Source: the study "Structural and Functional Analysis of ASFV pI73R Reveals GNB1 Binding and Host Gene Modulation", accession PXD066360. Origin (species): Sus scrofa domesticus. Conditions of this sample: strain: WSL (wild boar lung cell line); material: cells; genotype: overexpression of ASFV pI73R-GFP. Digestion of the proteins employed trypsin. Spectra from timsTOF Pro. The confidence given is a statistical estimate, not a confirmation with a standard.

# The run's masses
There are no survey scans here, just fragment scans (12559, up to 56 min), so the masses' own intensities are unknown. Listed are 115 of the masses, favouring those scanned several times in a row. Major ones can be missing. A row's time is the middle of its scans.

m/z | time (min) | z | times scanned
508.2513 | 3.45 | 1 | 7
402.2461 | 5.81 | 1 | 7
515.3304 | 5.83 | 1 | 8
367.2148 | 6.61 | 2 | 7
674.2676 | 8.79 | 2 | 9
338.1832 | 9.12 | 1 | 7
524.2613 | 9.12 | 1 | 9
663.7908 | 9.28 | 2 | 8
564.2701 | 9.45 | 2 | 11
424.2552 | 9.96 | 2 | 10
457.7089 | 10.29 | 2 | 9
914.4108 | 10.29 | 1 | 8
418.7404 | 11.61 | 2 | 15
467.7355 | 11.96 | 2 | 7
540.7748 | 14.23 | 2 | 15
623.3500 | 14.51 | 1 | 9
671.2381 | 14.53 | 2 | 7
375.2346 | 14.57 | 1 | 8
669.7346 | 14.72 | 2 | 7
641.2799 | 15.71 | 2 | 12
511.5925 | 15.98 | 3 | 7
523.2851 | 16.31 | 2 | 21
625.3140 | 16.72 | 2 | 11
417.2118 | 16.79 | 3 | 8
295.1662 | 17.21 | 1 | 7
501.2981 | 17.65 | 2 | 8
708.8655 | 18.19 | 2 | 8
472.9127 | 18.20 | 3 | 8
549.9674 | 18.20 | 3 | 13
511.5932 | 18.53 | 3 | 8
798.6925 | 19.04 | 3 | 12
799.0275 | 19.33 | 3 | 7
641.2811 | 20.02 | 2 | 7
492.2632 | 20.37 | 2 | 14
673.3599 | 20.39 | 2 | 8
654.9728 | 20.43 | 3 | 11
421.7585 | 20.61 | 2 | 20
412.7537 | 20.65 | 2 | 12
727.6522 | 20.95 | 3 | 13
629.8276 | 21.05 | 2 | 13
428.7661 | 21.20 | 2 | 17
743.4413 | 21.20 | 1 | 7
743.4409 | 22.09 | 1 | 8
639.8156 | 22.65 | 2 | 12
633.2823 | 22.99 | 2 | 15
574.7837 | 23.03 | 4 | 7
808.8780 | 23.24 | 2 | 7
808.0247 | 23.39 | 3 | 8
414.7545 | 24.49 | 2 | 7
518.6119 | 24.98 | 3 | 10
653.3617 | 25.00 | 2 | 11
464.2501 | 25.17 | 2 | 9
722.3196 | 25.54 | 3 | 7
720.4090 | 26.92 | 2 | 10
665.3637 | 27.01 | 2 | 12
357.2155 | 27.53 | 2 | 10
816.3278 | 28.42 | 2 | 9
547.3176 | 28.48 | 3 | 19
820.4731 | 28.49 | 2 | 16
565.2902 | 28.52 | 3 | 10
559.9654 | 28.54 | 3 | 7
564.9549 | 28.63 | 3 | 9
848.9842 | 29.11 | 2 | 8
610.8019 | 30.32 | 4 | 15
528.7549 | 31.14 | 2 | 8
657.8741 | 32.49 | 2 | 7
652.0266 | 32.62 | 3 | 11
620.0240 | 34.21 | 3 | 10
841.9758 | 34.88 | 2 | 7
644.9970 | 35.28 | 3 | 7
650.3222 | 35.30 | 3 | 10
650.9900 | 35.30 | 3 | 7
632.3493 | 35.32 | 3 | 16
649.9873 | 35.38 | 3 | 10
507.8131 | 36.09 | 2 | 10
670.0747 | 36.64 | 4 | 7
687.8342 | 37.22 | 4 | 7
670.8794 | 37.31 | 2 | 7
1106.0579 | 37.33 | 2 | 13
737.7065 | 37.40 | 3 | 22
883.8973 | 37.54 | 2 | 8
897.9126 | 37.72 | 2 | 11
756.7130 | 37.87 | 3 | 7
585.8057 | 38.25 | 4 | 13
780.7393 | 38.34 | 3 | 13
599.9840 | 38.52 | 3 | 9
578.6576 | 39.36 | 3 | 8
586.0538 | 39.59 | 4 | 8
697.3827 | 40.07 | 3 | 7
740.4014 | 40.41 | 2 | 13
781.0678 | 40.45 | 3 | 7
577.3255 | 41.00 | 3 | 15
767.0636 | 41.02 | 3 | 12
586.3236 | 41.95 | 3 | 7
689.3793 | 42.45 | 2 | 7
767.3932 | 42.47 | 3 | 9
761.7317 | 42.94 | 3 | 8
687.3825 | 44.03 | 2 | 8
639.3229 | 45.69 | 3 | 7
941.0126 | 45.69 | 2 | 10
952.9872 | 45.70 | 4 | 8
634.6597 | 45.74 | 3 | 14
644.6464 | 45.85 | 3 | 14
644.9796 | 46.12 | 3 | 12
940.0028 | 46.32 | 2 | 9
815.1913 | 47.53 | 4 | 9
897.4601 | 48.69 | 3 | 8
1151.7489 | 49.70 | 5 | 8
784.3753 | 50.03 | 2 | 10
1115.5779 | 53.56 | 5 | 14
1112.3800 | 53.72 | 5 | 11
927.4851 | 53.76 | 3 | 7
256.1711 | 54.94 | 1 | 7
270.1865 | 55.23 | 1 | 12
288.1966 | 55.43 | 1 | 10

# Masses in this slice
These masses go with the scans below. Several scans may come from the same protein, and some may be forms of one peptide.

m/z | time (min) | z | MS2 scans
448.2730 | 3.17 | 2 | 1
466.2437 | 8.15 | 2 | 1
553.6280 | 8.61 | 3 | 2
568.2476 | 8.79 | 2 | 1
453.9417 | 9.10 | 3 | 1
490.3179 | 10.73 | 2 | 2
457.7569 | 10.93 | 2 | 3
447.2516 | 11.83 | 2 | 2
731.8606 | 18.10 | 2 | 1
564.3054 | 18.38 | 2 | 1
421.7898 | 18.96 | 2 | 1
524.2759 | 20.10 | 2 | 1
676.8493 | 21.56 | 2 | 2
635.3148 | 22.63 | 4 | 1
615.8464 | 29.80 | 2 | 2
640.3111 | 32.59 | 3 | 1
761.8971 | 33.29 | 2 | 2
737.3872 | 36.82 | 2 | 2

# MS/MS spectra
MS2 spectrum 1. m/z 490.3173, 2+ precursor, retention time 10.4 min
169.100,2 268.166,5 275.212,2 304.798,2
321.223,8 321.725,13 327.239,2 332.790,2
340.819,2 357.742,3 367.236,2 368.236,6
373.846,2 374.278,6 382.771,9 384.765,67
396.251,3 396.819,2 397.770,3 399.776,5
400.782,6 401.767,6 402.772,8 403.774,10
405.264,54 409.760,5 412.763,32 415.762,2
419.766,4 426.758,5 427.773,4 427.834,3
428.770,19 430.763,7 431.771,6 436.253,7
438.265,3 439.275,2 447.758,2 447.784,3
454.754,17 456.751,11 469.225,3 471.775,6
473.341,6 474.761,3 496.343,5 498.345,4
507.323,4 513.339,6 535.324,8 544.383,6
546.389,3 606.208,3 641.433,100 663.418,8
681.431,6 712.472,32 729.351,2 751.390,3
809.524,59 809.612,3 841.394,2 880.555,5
Fragment ions:
ion	m/z
y(2) +KK	275.212
y(3) +V	374.278
y(4) +V	473.341
y(5) +A	544.383
y(6) +P	641.433
y(6)++	321.223
y(7) +A	712.472
y(8) +P	809.524
y(8)++	405.264
y(9) +A	880.555
b(3) +VAP	268.166
b(5) +AP	436.253
int. VVK	327.239
int. PAVV	367.236
int. PAPAVV	535.324
Top candidate: VAPAPAVVKK
Confidence: 0.99
From: 60S ribosomal protein L7a (RPL7A, A0A0B8RSA9)

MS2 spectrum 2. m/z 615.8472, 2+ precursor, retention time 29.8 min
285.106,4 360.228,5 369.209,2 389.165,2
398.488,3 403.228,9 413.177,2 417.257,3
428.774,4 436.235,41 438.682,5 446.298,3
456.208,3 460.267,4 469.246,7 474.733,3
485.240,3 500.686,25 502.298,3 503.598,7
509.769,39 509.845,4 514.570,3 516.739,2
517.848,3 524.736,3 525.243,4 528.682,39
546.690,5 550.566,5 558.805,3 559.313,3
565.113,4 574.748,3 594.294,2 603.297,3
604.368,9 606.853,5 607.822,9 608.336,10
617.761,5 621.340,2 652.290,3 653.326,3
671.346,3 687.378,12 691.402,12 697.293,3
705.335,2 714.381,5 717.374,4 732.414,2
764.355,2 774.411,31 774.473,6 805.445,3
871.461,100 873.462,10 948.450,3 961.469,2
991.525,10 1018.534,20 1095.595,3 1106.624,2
Fragment ions:
ion	m/z
y(3) +VER	403.228
y(4) +V	502.298
y(6) +GQ	687.378
y(7) +S	774.411
y(8) +P	871.461
y(8)++	436.235
y(9) +F	1018.534
y(9)++	509.769
b(3) +VLF	360.228
Top candidate: VLFPSGQVVER
Confidence: 0.99
From: Mitochondrial rRNA methyltransferase 3 (MRM3, A0A8D1VX14)

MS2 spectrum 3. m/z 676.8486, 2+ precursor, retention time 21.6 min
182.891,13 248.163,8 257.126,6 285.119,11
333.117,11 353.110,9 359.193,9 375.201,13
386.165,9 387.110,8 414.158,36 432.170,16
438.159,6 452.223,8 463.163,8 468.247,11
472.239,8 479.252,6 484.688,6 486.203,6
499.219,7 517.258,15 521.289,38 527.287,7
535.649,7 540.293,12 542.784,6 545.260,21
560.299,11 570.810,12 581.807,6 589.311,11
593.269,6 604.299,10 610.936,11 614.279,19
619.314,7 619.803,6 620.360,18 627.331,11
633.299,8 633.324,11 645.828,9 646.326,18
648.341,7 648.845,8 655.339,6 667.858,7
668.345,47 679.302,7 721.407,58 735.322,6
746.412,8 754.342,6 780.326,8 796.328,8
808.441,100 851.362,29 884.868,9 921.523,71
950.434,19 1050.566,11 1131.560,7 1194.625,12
Fragment ions:
ion	m/z
y(2) +TK	248.163
y(5) +SSV	521.289
y(6) +V	620.360
y(7) +T	721.407
y(8) +S	808.441
y(9) +L	921.523
y(10) +E	1050.566
y(12) +GS	1194.625
y(13)++ +T	648.341
b(5)	432.170
b(6) +L	545.260
y(11)-H2O++	560.299
y(12)-NH3++	589.311
b(4)-H2O	285.119
b(5)-H2O	414.158
b(7)-H2O	614.279
a(6)	517.258
precursor-NH3++	668.345
y(13)++ isotope	648.845
Top candidate: GTGSELSTVSSVTK
Confidence: 0.99
From: Nucleolar protein 1 (A0A8D0RRA3)

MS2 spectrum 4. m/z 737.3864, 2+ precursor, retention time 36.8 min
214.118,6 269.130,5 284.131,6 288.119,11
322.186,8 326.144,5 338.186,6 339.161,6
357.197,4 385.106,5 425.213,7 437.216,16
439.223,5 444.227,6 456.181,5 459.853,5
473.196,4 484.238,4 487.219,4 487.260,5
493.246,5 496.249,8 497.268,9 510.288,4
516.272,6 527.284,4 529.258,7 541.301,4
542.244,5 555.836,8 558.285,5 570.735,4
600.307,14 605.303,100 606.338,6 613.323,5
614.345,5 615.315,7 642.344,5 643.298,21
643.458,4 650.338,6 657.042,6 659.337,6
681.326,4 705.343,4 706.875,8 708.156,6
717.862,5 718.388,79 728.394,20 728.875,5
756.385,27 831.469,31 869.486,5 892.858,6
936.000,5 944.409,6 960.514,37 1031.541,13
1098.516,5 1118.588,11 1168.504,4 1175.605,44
Fragment ions:
ion	m/z
y(2) +FR	322.186
y(3) +D	437.216
y(5) +PA	605.303
y(6) +L	718.388
y(7) +I	831.469
y(8) +E	960.514
y(9) +A	1031.541
y(9)++	516.272
y(10) +S	1118.588
y(11) +G	1175.605
y(13)++ +AA	659.337
b(8)	643.298
b(9) +I	756.385
b(10) +L	869.486
y(12)-NH3++	615.315
y(13)-H2O++	650.338
b(5)-H2O	338.186
b(6)-H2O	425.213
b(7)-H2O	496.249
precursor-H2O++	728.394
precursor-NH3++	728.875
int. SAE	288.119
Top candidate: GVAAGSAEILPADFR
Confidence: 0.99
From: SAM domain-containing protein (A0A4X1SHJ3)

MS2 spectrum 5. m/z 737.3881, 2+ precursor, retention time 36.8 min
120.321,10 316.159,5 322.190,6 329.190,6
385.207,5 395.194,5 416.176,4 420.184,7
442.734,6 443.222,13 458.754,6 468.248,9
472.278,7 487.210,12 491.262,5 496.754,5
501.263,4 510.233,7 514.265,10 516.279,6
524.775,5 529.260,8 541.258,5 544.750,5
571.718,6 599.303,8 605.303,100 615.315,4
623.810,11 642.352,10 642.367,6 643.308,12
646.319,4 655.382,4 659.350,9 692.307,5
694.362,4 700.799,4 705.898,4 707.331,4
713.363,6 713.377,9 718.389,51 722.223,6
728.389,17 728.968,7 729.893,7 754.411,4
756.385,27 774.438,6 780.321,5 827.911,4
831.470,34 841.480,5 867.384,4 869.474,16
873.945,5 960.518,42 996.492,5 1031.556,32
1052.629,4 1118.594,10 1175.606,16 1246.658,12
The same precursor as scan 4 and at about the same time. Shared peaks include that scan's y(6), y(7), y(8), y(9), y(9)++, y(10), y(11) and y(13)++.
Fragment ions:
ion	m/z
y(2) +FR	322.190
y(5) +PAD	605.303
y(6) +L	718.389
y(7) +I	831.470
y(8) +E	960.518
y(9) +A	1031.556
y(9)++	516.279
y(10) +S	1118.594
y(11) +G	1175.606
y(12) +A	1246.658
y(13)++ +A	659.350
b(6)	443.222
b(7) +A	514.265
b(8) +E	643.308
b(9) +I	756.385
b(10) +L	869.474
y(3)-NH3	420.184
y(12)-NH3++	615.315
a(10)	841.480
precursor-H2O++	728.389
Top candidate: GVAAGSAEILPADFR
Confidence: 0.99
From: SAM domain-containing protein (A0A4X1SHJ3)

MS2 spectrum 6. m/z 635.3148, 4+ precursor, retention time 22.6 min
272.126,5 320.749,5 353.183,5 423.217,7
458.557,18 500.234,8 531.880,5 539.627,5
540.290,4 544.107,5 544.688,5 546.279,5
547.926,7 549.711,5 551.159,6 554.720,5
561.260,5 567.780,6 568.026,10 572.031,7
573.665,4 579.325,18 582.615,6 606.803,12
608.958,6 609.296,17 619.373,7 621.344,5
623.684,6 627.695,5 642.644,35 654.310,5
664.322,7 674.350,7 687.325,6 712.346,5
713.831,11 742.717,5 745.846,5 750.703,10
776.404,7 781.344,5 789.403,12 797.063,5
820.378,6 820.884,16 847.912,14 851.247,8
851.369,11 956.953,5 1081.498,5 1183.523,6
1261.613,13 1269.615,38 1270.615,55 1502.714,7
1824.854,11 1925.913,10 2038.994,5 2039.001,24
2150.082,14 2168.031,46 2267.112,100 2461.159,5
Fragment ions:
ion	m/z
y(5)	579.325
y(7)++ +EH	423.217
y(11)++	687.325
y(11)+++	458.557
y(12) +E	1502.714
y(13)++ +H	820.378
y(15) +GK	1824.854
y(15)+++	608.958
y(16) +T	1925.913
y(16)+++	642.644
y(17) +I	2039.001
y(18) +E	2168.031
y(19) +V	2267.112
y(20)+++ +V	789.403
b(3) +DGV	272.126
b(5) +VE	500.234
b(4)-H2O	353.183
precursor++	1269.615
Top candidate: DGVVEITGKHEERQDEHGFISR
Confidence: 0.99
From: Heat shock protein beta-1 (HSPB1, Q5S1U1)

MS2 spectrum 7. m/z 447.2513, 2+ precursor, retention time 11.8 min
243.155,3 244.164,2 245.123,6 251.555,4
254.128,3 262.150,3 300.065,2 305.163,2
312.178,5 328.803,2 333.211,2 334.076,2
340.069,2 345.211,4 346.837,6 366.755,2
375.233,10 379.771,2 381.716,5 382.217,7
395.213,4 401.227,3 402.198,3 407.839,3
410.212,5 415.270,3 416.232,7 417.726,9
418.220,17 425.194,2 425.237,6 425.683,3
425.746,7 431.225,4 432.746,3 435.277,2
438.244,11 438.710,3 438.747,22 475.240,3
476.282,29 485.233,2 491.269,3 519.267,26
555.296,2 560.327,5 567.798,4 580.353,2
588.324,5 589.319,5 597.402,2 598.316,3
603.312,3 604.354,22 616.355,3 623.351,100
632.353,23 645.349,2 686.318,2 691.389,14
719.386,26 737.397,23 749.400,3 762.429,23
Fragment ions:
ion	m/z
y(3) +TVR	375.233
y(4) +T	476.282
y(5) +F	623.351
y(5)++	312.178
y(6) +N	737.397
b(3) +RNF	418.220
b(4) +T	519.267
b(6) +TV	719.386
b(2)-NH3	254.128
a(2)	243.155
a(4)	491.269
a(6)	691.389
precursor-H2O++	438.244
Top candidate: RNFTTVR
Confidence: 0.95
From: CAP-Gly domain containing linker protein 3 (CLIP3, A0A4X1TEY3)

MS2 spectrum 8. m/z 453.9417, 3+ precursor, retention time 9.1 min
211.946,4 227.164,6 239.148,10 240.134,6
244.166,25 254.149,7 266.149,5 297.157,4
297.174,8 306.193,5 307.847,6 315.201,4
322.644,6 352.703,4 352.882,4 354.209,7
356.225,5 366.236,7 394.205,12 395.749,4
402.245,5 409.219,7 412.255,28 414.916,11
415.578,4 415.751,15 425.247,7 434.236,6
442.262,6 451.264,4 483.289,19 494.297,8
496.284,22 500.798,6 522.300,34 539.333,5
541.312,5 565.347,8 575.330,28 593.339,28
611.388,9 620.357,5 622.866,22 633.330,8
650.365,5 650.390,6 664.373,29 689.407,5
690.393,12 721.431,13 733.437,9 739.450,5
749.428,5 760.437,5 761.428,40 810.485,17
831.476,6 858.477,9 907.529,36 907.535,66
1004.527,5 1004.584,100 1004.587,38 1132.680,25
Fragment ions:
ion	m/z
y(2) +PK	244.166
y(3) +A	315.201
y(4) +P	412.255
y(5) +A	483.289
y(6) +K	611.388
y(6)++	306.193
y(7) +Q	739.450
y(8) +A	810.485
y(9) +P	907.535
y(10) +P	1004.587
y(11) +K	1132.680
b(3) +VQK	356.225
b(7)	749.428
a(7)	721.431
int. APA	240.134
int. PPA	266.149
int. PAQ	297.157
int. PPAQ	394.205
int. PAQK	425.247
int. QKPP	451.264
int. PAQKA	496.284
int. PPAQK	522.300
int. PPAQKA	593.339
Top candidate: VQKPPAQKAPAPK
Confidence: 0.99
From: Large ribosomal subunit protein eL14 (RPL14, A1XQU3)

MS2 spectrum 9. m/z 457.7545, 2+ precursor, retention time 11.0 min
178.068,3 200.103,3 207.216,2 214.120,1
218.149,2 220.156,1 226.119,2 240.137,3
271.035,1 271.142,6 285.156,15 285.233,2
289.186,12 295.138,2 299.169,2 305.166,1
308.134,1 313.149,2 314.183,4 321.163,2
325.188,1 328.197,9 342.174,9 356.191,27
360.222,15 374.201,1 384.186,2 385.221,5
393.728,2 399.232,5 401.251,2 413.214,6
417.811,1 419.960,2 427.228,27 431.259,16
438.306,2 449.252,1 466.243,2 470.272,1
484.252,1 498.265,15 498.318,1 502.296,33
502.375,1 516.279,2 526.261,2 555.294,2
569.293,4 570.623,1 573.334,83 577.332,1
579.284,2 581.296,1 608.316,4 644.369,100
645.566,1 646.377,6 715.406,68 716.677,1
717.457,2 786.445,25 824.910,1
Fragment ions:
ion	m/z
y(2) +AK	218.149
y(3) +A	289.186
y(4) +A	360.222
y(5) +A	431.259
y(6) +A	502.296
y(7) +A	573.334
y(8) +A	644.369
y(9) +A	715.406
y(10) +A	786.445
y(10)++	393.728
b(3) +GAA	200.103
b(4) +A	271.142
b(5) +A	342.174
b(6) +A	413.214
b(7) +A	484.252
b(8) +A	555.294
y(8)-NH3++	314.183
y(10)-NH3++	385.221
b(7)-H2O	466.243
b(9)-H2O	608.316
int. AAA	214.120
int. AAAA	285.156
Top candidate: GAAAAAAAAAAK
Confidence: 0.99
From: Large ribosomal subunit protein eL14 (RPL14, A1XQU3)

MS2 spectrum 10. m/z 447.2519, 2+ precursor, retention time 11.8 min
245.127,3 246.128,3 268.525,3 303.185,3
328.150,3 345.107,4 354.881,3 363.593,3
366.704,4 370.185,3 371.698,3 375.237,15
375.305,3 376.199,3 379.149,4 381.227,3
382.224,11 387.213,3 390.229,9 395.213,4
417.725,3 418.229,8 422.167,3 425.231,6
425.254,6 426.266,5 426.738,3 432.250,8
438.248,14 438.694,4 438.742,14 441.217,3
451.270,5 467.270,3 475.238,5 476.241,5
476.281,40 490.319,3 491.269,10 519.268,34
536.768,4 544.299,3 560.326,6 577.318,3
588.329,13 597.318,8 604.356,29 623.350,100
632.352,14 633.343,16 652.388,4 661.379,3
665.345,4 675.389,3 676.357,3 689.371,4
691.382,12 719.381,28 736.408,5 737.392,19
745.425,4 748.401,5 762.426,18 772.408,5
Same precursor as scan 7 and at about the same time. The peaks in common include that scan's b(4), b(6), y(3), y(4), y(5) and y(6).
Fragment ions:
ion	m/z
y(3) +TVR	375.237
y(4) +T	476.281
y(5) +F	623.350
y(6) +N	737.392
b(4)	519.268
b(6) +TV	719.381
a(3)	390.229
a(4)	491.269
precursor-H2O++	438.248
precursor-NH3++	438.742
Top candidate: RNFTTVR
Confidence: 0.95
From: CAP-Gly domain containing linker protein 3 (CLIP3, A0A4X1TEY3)

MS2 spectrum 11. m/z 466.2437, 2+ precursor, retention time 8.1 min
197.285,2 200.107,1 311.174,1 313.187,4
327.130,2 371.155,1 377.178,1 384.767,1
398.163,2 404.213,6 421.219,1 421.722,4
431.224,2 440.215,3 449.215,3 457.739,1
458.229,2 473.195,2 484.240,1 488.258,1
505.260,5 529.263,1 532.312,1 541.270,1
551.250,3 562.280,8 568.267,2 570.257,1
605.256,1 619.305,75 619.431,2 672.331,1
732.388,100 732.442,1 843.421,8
Fragment ions:
ion	m/z
y(4)	404.213
y(5) +T	505.260
y(6) +G	562.280
y(7) +G	619.305
y(8) +L	732.388
b(3) +AQL	313.187
y(9)-NH3	843.421
y(9)-H2O++	421.722
precursor-NH3++	457.739
Top candidate: AQLGGTEAGK
Confidence: 0.99
From: Heat shock protein beta-1 (HSPB1, Q5S1U1)

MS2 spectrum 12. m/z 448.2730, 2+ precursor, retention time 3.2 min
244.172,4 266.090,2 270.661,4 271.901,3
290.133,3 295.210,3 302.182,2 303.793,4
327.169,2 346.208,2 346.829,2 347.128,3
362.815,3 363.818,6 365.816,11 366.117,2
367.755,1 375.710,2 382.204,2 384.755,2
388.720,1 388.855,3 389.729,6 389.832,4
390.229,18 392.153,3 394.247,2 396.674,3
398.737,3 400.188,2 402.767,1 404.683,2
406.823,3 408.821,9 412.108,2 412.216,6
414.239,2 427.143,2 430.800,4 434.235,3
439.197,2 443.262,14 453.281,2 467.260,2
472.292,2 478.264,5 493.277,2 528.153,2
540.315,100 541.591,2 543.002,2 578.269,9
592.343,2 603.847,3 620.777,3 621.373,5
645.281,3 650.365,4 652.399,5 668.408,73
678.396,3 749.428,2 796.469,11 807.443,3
Compared with scan 8, the neutral mass is about 464.27 Da lighter. The peaks in common include scan 8's b(7). Moved by the same mass: scan 8's y(8) to 346.208 (y(3) here), y(9) to 443.262 (y(4) here), y(10) to 540.315 (y(5) here), y(11) to 668.408 (y(6) here).
Fragment ions:
ion	m/z
y(3) +AQK	346.208
y(4) +P	443.262
y(5) +P	540.315
y(5)++	270.661
y(6) +K	668.408
y(7) +Q	796.469
y(7)++	398.737
b(4)	453.281
b(6) +PA	621.373
b(7) +Q	749.428
y(7)-NH3++	390.229
b(6)-H2O++	302.182
int. KPPA	394.247
Top candidate: VQKPPAQK
Confidence: 0.99
From: Large ribosomal subunit protein eL14 (RPL14, A1XQU3)

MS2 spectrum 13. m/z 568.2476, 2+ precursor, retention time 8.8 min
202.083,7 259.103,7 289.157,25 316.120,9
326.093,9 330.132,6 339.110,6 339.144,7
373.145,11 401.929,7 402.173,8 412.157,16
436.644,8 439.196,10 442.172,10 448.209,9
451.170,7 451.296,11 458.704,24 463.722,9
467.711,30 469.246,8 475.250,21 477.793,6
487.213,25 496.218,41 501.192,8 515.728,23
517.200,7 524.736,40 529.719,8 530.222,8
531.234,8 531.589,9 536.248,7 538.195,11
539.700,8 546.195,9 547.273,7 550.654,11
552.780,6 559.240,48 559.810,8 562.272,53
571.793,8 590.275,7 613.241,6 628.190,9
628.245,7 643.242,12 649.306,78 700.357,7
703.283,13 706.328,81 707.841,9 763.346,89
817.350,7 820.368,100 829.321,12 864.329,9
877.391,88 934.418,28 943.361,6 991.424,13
Fragment ions:
ion	m/z
y(3) +GGR	289.157
y(4) +W	475.250
y(5) +S	562.272
y(6) +S	649.306
y(7) +G	706.328
y(8) +G	763.346
y(9) +G	820.368
y(10) +G	877.391
y(10)++	439.196
y(11) +G	934.418
y(11)++	467.711
y(12) +G	991.424
y(12)++	496.218
y(13)++ +G	524.736
b(3) +SGG	202.083
b(4) +G	259.103
b(5) +G	316.120
b(6) +G	373.145
y(9)-NH3++	402.173
y(11)-H2O++	458.704
y(12)-H2O++	487.213
y(13)-H2O++	515.728
b(7)-H2O	412.157
b(10)-H2O	643.242
b(11)-H2O	829.321
b(13)-H2O	943.361
precursor-H2O++	559.240
Top candidate: SGGGGGGGSSWGGR
Confidence: 0.99
From: Heterogeneous nuclear ribonucleoprotein A0 (HNRNPA0, A0A8D1UUS4)

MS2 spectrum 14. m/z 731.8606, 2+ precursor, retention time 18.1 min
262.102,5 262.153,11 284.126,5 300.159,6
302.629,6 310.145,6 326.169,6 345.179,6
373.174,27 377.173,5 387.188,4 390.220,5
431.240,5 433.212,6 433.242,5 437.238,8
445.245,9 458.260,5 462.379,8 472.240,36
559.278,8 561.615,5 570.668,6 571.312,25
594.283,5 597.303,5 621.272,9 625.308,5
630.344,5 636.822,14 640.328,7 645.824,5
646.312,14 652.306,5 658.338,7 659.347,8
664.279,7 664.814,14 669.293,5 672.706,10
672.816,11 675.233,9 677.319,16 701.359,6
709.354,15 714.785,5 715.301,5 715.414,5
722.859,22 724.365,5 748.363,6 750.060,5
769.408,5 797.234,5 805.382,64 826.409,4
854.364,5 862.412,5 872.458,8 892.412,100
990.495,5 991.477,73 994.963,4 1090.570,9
Fragment ions:
ion	m/z
y(2) +SR	262.153
y(3) +D	377.173
y(6) +NSV	677.319
y(7) +A	748.363
y(8) +G	805.382
y(9) +S	892.412
y(10) +V	991.477
y(11) +V	1090.570
y(13)++ +AE	645.824
b(4)	373.174
b(5) +V	472.240
b(6) +V	571.312
b(7) +S	658.338
y(13)-H2O++	636.822
y(14)-NH3++	672.816
b(7)-H2O	640.328
a(4)	345.179
a(7)	630.344
precursor-H2O++	722.859
Top candidate: TAAEVVSGANSVDSR
Confidence: 0.99
From: OTU domain-containing protein 4 (OTUD4, A0A8D0V4J4)

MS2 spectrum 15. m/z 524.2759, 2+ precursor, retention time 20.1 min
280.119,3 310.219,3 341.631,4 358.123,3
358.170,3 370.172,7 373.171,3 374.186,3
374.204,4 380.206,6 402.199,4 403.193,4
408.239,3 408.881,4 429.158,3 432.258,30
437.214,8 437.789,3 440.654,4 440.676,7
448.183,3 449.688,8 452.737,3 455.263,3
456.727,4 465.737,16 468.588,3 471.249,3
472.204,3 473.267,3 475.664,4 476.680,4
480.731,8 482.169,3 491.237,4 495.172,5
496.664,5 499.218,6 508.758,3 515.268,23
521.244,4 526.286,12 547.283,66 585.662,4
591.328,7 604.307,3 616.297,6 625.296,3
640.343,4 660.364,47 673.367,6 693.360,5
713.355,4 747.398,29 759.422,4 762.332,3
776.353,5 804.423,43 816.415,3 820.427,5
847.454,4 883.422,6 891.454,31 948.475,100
Fragment ions:
ion	m/z
y(4)	432.258
y(5) +D	547.283
y(6) +L	660.364
y(7) +S	747.398
y(7)++	374.204
y(8) +G	804.423
y(9) +S	891.454
y(10) +G	948.475
b(7)	616.297
b(9) +SL	816.415
y(10)-H2O++	465.737
b(5)-H2O	370.172
precursor-H2O++	515.268
int. GSLD	373.171
Top candidate: VGSGSLDSLGR
Confidence: 0.99
From: SAM domain-containing protein (A0A4X1SHJ3)

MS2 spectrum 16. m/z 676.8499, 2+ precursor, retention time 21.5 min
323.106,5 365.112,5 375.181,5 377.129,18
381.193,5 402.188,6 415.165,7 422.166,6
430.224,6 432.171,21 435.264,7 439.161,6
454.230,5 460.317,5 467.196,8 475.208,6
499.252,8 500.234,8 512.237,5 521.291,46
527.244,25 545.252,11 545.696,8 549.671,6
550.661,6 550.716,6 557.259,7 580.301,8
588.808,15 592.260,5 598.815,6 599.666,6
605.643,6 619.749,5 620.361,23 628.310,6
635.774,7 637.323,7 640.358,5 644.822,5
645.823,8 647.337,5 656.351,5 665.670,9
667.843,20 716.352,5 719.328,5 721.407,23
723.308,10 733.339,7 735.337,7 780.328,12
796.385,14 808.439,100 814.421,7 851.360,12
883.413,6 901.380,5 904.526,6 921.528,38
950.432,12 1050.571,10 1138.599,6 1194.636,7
The same precursor as scan 3 and at about the same time. Recurring here: that scan's b(6), y(5), y(6), y(7), y(8), y(9), y(10) and y(12).
Fragment ions:
ion	m/z
y(5)	521.291
y(6) +V	620.361
y(7) +T	721.407
y(8) +S	808.439
y(9) +L	921.528
y(10) +E	1050.571
y(12) +GS	1194.636
b(5)	432.171
b(6) +L	545.252
b(8) +ST	733.339
y(12)-H2O++	588.808
b(6)-H2O	527.244
precursor-H2O++	667.843
Top candidate: GTGSELSTVSSVTK
Confidence: 0.99
From: Nucleolar protein 1 (A0A8D0RRA3)

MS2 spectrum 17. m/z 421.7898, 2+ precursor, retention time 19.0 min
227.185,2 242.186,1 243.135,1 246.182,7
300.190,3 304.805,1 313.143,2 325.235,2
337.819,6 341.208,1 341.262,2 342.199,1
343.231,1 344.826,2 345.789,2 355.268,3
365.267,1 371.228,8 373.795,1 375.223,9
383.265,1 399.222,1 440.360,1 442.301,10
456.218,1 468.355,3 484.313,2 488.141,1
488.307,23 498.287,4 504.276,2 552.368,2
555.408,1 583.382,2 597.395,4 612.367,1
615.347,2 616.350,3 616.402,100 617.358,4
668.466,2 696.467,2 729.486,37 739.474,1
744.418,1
Fragment ions:
ion	m/z
y(2) +VK	246.182
y(3) +E	375.223
y(4) +L	488.307
y(5) +K	616.402
y(6) +I	729.486
b(3) +LIK	355.268
b(4) +L	468.355
b(5) +E	597.395
b(6) +V	696.467
y(5)-NH3++	300.190
a(4)	440.360
a(6)	668.466
int. IK	242.186
int. LE	243.135
int. LEV	342.199
int. KLE	371.228
int. IKLE	484.313
Top candidate: LIKLEVK
Confidence: 0.50
Other contenders: ILKLEVK [0.50]
From: Large ribosomal subunit protein eL14 (RPL14, A1XQU3) (or a close relative)

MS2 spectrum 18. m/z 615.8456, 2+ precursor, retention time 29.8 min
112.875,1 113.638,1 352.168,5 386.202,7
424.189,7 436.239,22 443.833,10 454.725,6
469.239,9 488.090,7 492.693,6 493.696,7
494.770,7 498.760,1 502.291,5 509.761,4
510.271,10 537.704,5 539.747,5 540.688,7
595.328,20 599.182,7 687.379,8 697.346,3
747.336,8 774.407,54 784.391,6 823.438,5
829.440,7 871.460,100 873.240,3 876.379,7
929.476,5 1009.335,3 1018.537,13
Same precursor as scan 2 and at about the same time. Recurring here: scan 2's y(4), y(6), y(7), y(8), y(8)++, y(9) and y(9)++.
Fragment ions:
ion	m/z
y(4)	502.291
y(6) +GQ	687.379
y(7) +S	774.407
y(8) +P	871.460
y(8)++	436.239
y(9) +F	1018.537
y(9)++	509.761
y(3)-NH3	386.202
int. PSGQV	469.239
Top candidate: VLFPSGQVVER
Confidence: 0.99
From: Mitochondrial rRNA methyltransferase 3 (MRM3, A0A8D1VX14)

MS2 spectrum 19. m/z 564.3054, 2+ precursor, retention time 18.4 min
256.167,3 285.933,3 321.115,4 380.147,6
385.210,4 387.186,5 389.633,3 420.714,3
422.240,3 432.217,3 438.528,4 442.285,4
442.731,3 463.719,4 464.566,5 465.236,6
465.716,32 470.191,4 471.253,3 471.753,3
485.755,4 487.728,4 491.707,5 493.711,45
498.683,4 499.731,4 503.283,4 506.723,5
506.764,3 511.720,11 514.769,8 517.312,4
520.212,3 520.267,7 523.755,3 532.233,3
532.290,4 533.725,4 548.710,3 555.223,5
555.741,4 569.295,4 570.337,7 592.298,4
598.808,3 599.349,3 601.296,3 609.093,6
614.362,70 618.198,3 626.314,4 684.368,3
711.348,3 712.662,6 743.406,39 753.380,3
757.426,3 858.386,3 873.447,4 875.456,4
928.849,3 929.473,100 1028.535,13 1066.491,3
Fragment ions:
ion	m/z
y(4)	517.312
y(5) +P	614.362
y(6) +E	743.406
y(8) +GE	929.473
y(8)++	465.236
y(9) +V	1028.535
y(9)++	514.769
b(3) +VVG	256.167
b(4) +E	385.210
Top candidate: VVGEEPQLTR
Confidence: 0.99
From: ATP-binding cassette sub-family F member 2 (A0A8D1GAE4)

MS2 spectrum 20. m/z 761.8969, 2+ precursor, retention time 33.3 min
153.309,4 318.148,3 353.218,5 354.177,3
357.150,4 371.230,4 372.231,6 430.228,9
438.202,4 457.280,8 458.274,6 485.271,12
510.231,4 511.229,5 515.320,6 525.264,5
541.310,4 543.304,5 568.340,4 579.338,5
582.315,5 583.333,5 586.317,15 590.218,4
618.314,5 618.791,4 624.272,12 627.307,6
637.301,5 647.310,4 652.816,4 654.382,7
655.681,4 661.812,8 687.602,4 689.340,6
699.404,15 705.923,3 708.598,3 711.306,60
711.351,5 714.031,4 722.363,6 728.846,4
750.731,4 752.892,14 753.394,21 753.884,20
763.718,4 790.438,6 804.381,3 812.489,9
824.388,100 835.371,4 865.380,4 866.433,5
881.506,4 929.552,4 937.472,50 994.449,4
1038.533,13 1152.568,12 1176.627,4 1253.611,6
Fragment ions:
ion	m/z
y(4)	510.231
y(5) +N	624.272
y(6) +S	711.306
y(7) +I	824.388
y(8) +I	937.472
y(9) +T	1038.533
y(10) +N	1152.568
y(11) +T	1253.611
y(11)++	627.307
b(4)	371.230
b(5) +N	485.271
b(6) +T	586.317
b(7) +I	699.404
b(8) +I	812.489
b(11) +SNY	1176.627
y(11)-NH3++	618.791
b(4)-H2O	353.218
b(9)-H2O	881.506
a(5)	457.280
precursor-H2O++	752.892
int. TNTI	430.228
precursor-H2O++ isotope	753.394
Top candidate: LGVTNTIISNYDGR
Confidence: 0.99
From: Nucleolar protein 1 (A0A8D0RRA3)

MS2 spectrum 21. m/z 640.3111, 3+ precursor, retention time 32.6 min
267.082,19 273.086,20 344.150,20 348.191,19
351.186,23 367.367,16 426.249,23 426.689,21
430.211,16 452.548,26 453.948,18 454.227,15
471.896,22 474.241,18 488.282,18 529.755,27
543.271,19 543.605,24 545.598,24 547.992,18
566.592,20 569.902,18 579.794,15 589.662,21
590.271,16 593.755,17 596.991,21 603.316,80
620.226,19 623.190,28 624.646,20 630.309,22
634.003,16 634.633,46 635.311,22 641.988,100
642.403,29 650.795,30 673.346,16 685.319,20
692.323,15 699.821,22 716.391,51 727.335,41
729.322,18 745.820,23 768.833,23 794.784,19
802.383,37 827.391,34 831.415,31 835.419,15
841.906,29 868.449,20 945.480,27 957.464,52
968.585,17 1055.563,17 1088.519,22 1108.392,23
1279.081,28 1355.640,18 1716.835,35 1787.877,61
Fragment ions:
ion	m/z
y(4)	488.282
y(5) +D	603.316
y(6) +L	716.391
y(7) +D	831.415
y(8) +N	945.480
y(13)++	802.383
y(14) +L	1716.835
y(15) +A	1787.877
b(4)	430.211
b(7) +HPY	827.391
b(9) +FN	1088.519
b(10)-NH3++	593.755
precursor-NH3+++	634.633
Top candidate: MALNHPYFNDLDNQVK
Confidence: 0.99
From: Cyclin dependent kinase 1 (A0A4X1TTN4)

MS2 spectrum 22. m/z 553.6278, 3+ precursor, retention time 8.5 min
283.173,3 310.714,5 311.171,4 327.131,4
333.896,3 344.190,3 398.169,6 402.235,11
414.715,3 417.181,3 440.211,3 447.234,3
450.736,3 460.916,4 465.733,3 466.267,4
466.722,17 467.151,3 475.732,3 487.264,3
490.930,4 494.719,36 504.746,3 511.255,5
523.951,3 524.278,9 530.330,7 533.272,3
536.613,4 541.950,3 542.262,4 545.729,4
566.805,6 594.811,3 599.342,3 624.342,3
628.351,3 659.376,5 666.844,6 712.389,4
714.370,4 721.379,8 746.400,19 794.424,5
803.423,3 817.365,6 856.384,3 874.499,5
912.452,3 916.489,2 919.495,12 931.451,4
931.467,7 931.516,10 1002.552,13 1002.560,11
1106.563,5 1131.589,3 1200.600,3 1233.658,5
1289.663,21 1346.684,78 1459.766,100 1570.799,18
Compared with scan 11, the neutral mass is about 727.39 Da heavier. Moved by the same mass: scan 11's y(4) to 1131.589 (y(11) here), y(6) to 1289.663 (y(13) here), y(7) to 1346.684 (y(14) here), y(8) to 1459.766 (y(15) here).
Fragment ions:
ion	m/z
y(4)	402.235
y(5) +K	530.330
y(6) +E	659.376
y(7) +S	746.400
y(8) +K	874.499
y(9) +G	931.516
y(9)++	466.267
y(10) +A	1002.560
y(11) +E	1131.589
y(13) +GT	1289.663
y(14) +G	1346.684
y(15) +L	1459.766
y(15)+++	487.264
y(16)++ +Q	794.424
y(15)-H2O++	721.379
y(16)-NH3	1570.799
b(6)-NH3	511.255
int. AGKS	344.190
Top candidate: AQLGGTEAGKSEKPGTK
Confidence: 0.99
From: Heat shock protein beta-1 (HSPB1, Q5S1U1)

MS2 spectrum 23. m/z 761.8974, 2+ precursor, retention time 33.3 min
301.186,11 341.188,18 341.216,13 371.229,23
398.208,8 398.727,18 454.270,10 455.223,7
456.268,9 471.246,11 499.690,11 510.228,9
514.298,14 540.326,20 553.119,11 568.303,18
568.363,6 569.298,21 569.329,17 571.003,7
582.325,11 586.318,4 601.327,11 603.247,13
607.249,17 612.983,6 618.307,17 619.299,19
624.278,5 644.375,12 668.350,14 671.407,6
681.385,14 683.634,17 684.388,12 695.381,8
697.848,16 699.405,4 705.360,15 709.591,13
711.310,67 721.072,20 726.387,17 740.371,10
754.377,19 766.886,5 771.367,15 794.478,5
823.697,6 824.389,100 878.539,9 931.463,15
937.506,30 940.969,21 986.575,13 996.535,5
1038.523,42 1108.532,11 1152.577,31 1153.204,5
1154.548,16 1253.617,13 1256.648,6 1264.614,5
The same precursor as scan 20 and at about the same time. The peaks in common include that scan's b(7), y(4), y(5), y(6), y(7), y(9), y(10) and y(11).
Fragment ions:
ion	m/z
y(4)	510.228
y(5) +N	624.278
y(6) +S	711.310
y(7) +I	824.389
y(9) +TI	1038.523
y(10) +N	1152.577
y(11) +T	1253.617
y(13)++ +GV	705.360
b(4)	371.229
b(6) +NT	586.318
b(7) +I	699.405
y(5)-NH3	607.249
y(11)-H2O++	618.307
b(6)-H2O	568.303
b(6)-NH3	569.298
b(7)-H2O	681.385
b(8)-H2O	794.478
b(10)-NH3	996.535
a(7)	671.407
Top candidate: LGVTNTIISNYDGR
Confidence: 0.99
From: Nucleolar protein 1 (A0A8D0RRA3)

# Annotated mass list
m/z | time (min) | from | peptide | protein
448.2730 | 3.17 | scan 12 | VQKPPAQK | RPL14
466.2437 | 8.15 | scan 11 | AQLGGTEAGK | HSPB1
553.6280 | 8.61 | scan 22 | AQLGGTEAGKSEKPGTK | HSPB1
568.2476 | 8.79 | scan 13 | SGGGGGGGSSWGGR | HNRNPA0
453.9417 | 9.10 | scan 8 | VQKPPAQKAPAPK | RPL14
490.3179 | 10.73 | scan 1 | VAPAPAVVKK | RPL7A
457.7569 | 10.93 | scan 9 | GAAAAAAAAAAK | RPL14
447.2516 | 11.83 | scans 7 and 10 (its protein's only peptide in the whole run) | RNFTTVR | CLIP3 (rests on one peptide)
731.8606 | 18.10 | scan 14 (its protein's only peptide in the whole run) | TAAEVVSGANSVDSR | OTUD4 (rests on one peptide)
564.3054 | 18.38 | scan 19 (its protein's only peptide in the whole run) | VVGEEPQLTR | ATP-binding cassette sub-family F member 2 (A0A8D1GAE4) (rests on one peptide)
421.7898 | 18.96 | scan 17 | LIKLEVK (I or L uncertain) | RPL14 (or a close relative)
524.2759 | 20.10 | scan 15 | VGSGSLDSLGR | SAM domain-containing protein (A0A4X1SHJ3)
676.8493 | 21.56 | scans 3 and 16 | GTGSELSTVSSVTK | Nucleolar protein 1 (A0A8D0RRA3)
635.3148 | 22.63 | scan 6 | DGVVEITGKHEERQDEHGFISR | HSPB1
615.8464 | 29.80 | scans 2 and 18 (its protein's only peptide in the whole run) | VLFPSGQVVER | MRM3 (rests on one peptide)
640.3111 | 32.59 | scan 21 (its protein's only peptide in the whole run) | MALNHPYFNDLDNQVK | Cyclin dependent kinase 1 (A0A4X1TTN4) (rests on one peptide)
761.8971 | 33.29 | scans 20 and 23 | LGVTNTIISNYDGR | Nucleolar protein 1 (A0A8D0RRA3)
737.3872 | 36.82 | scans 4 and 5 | GVAAGSAEILPADFR | SAM domain-containing protein (A0A4X1SHJ3)

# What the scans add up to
- Scans 3, 16, 20 and 23: 2 peptides of Nucleolar protein 1 (A0A8D0RRA3). These scans cover residues 435-448 and 663-676 of its 822 residues.
- Scans 4, 5 and 15: 2 peptides of SAM domain-containing protein (A0A4X1SHJ3). These scans cover residues 664-674 and 1161-1175 of its 1212 residues.
- Scans 6, 11 and 22: 3 peptides of Heat shock protein beta-1 (HSPB1, Q5S1U1). These scans cover residues 117-138 and 191-207 of its 207 residues.
- Scans 8, 9, 12 and 17: 4 peptides of Large ribosomal subunit protein eL14 (RPL14, A1XQU3). These scans cover residues 122-128, 147-158 and 195-207 of its 213 residues. 1 of the peptides could also come from a close relative.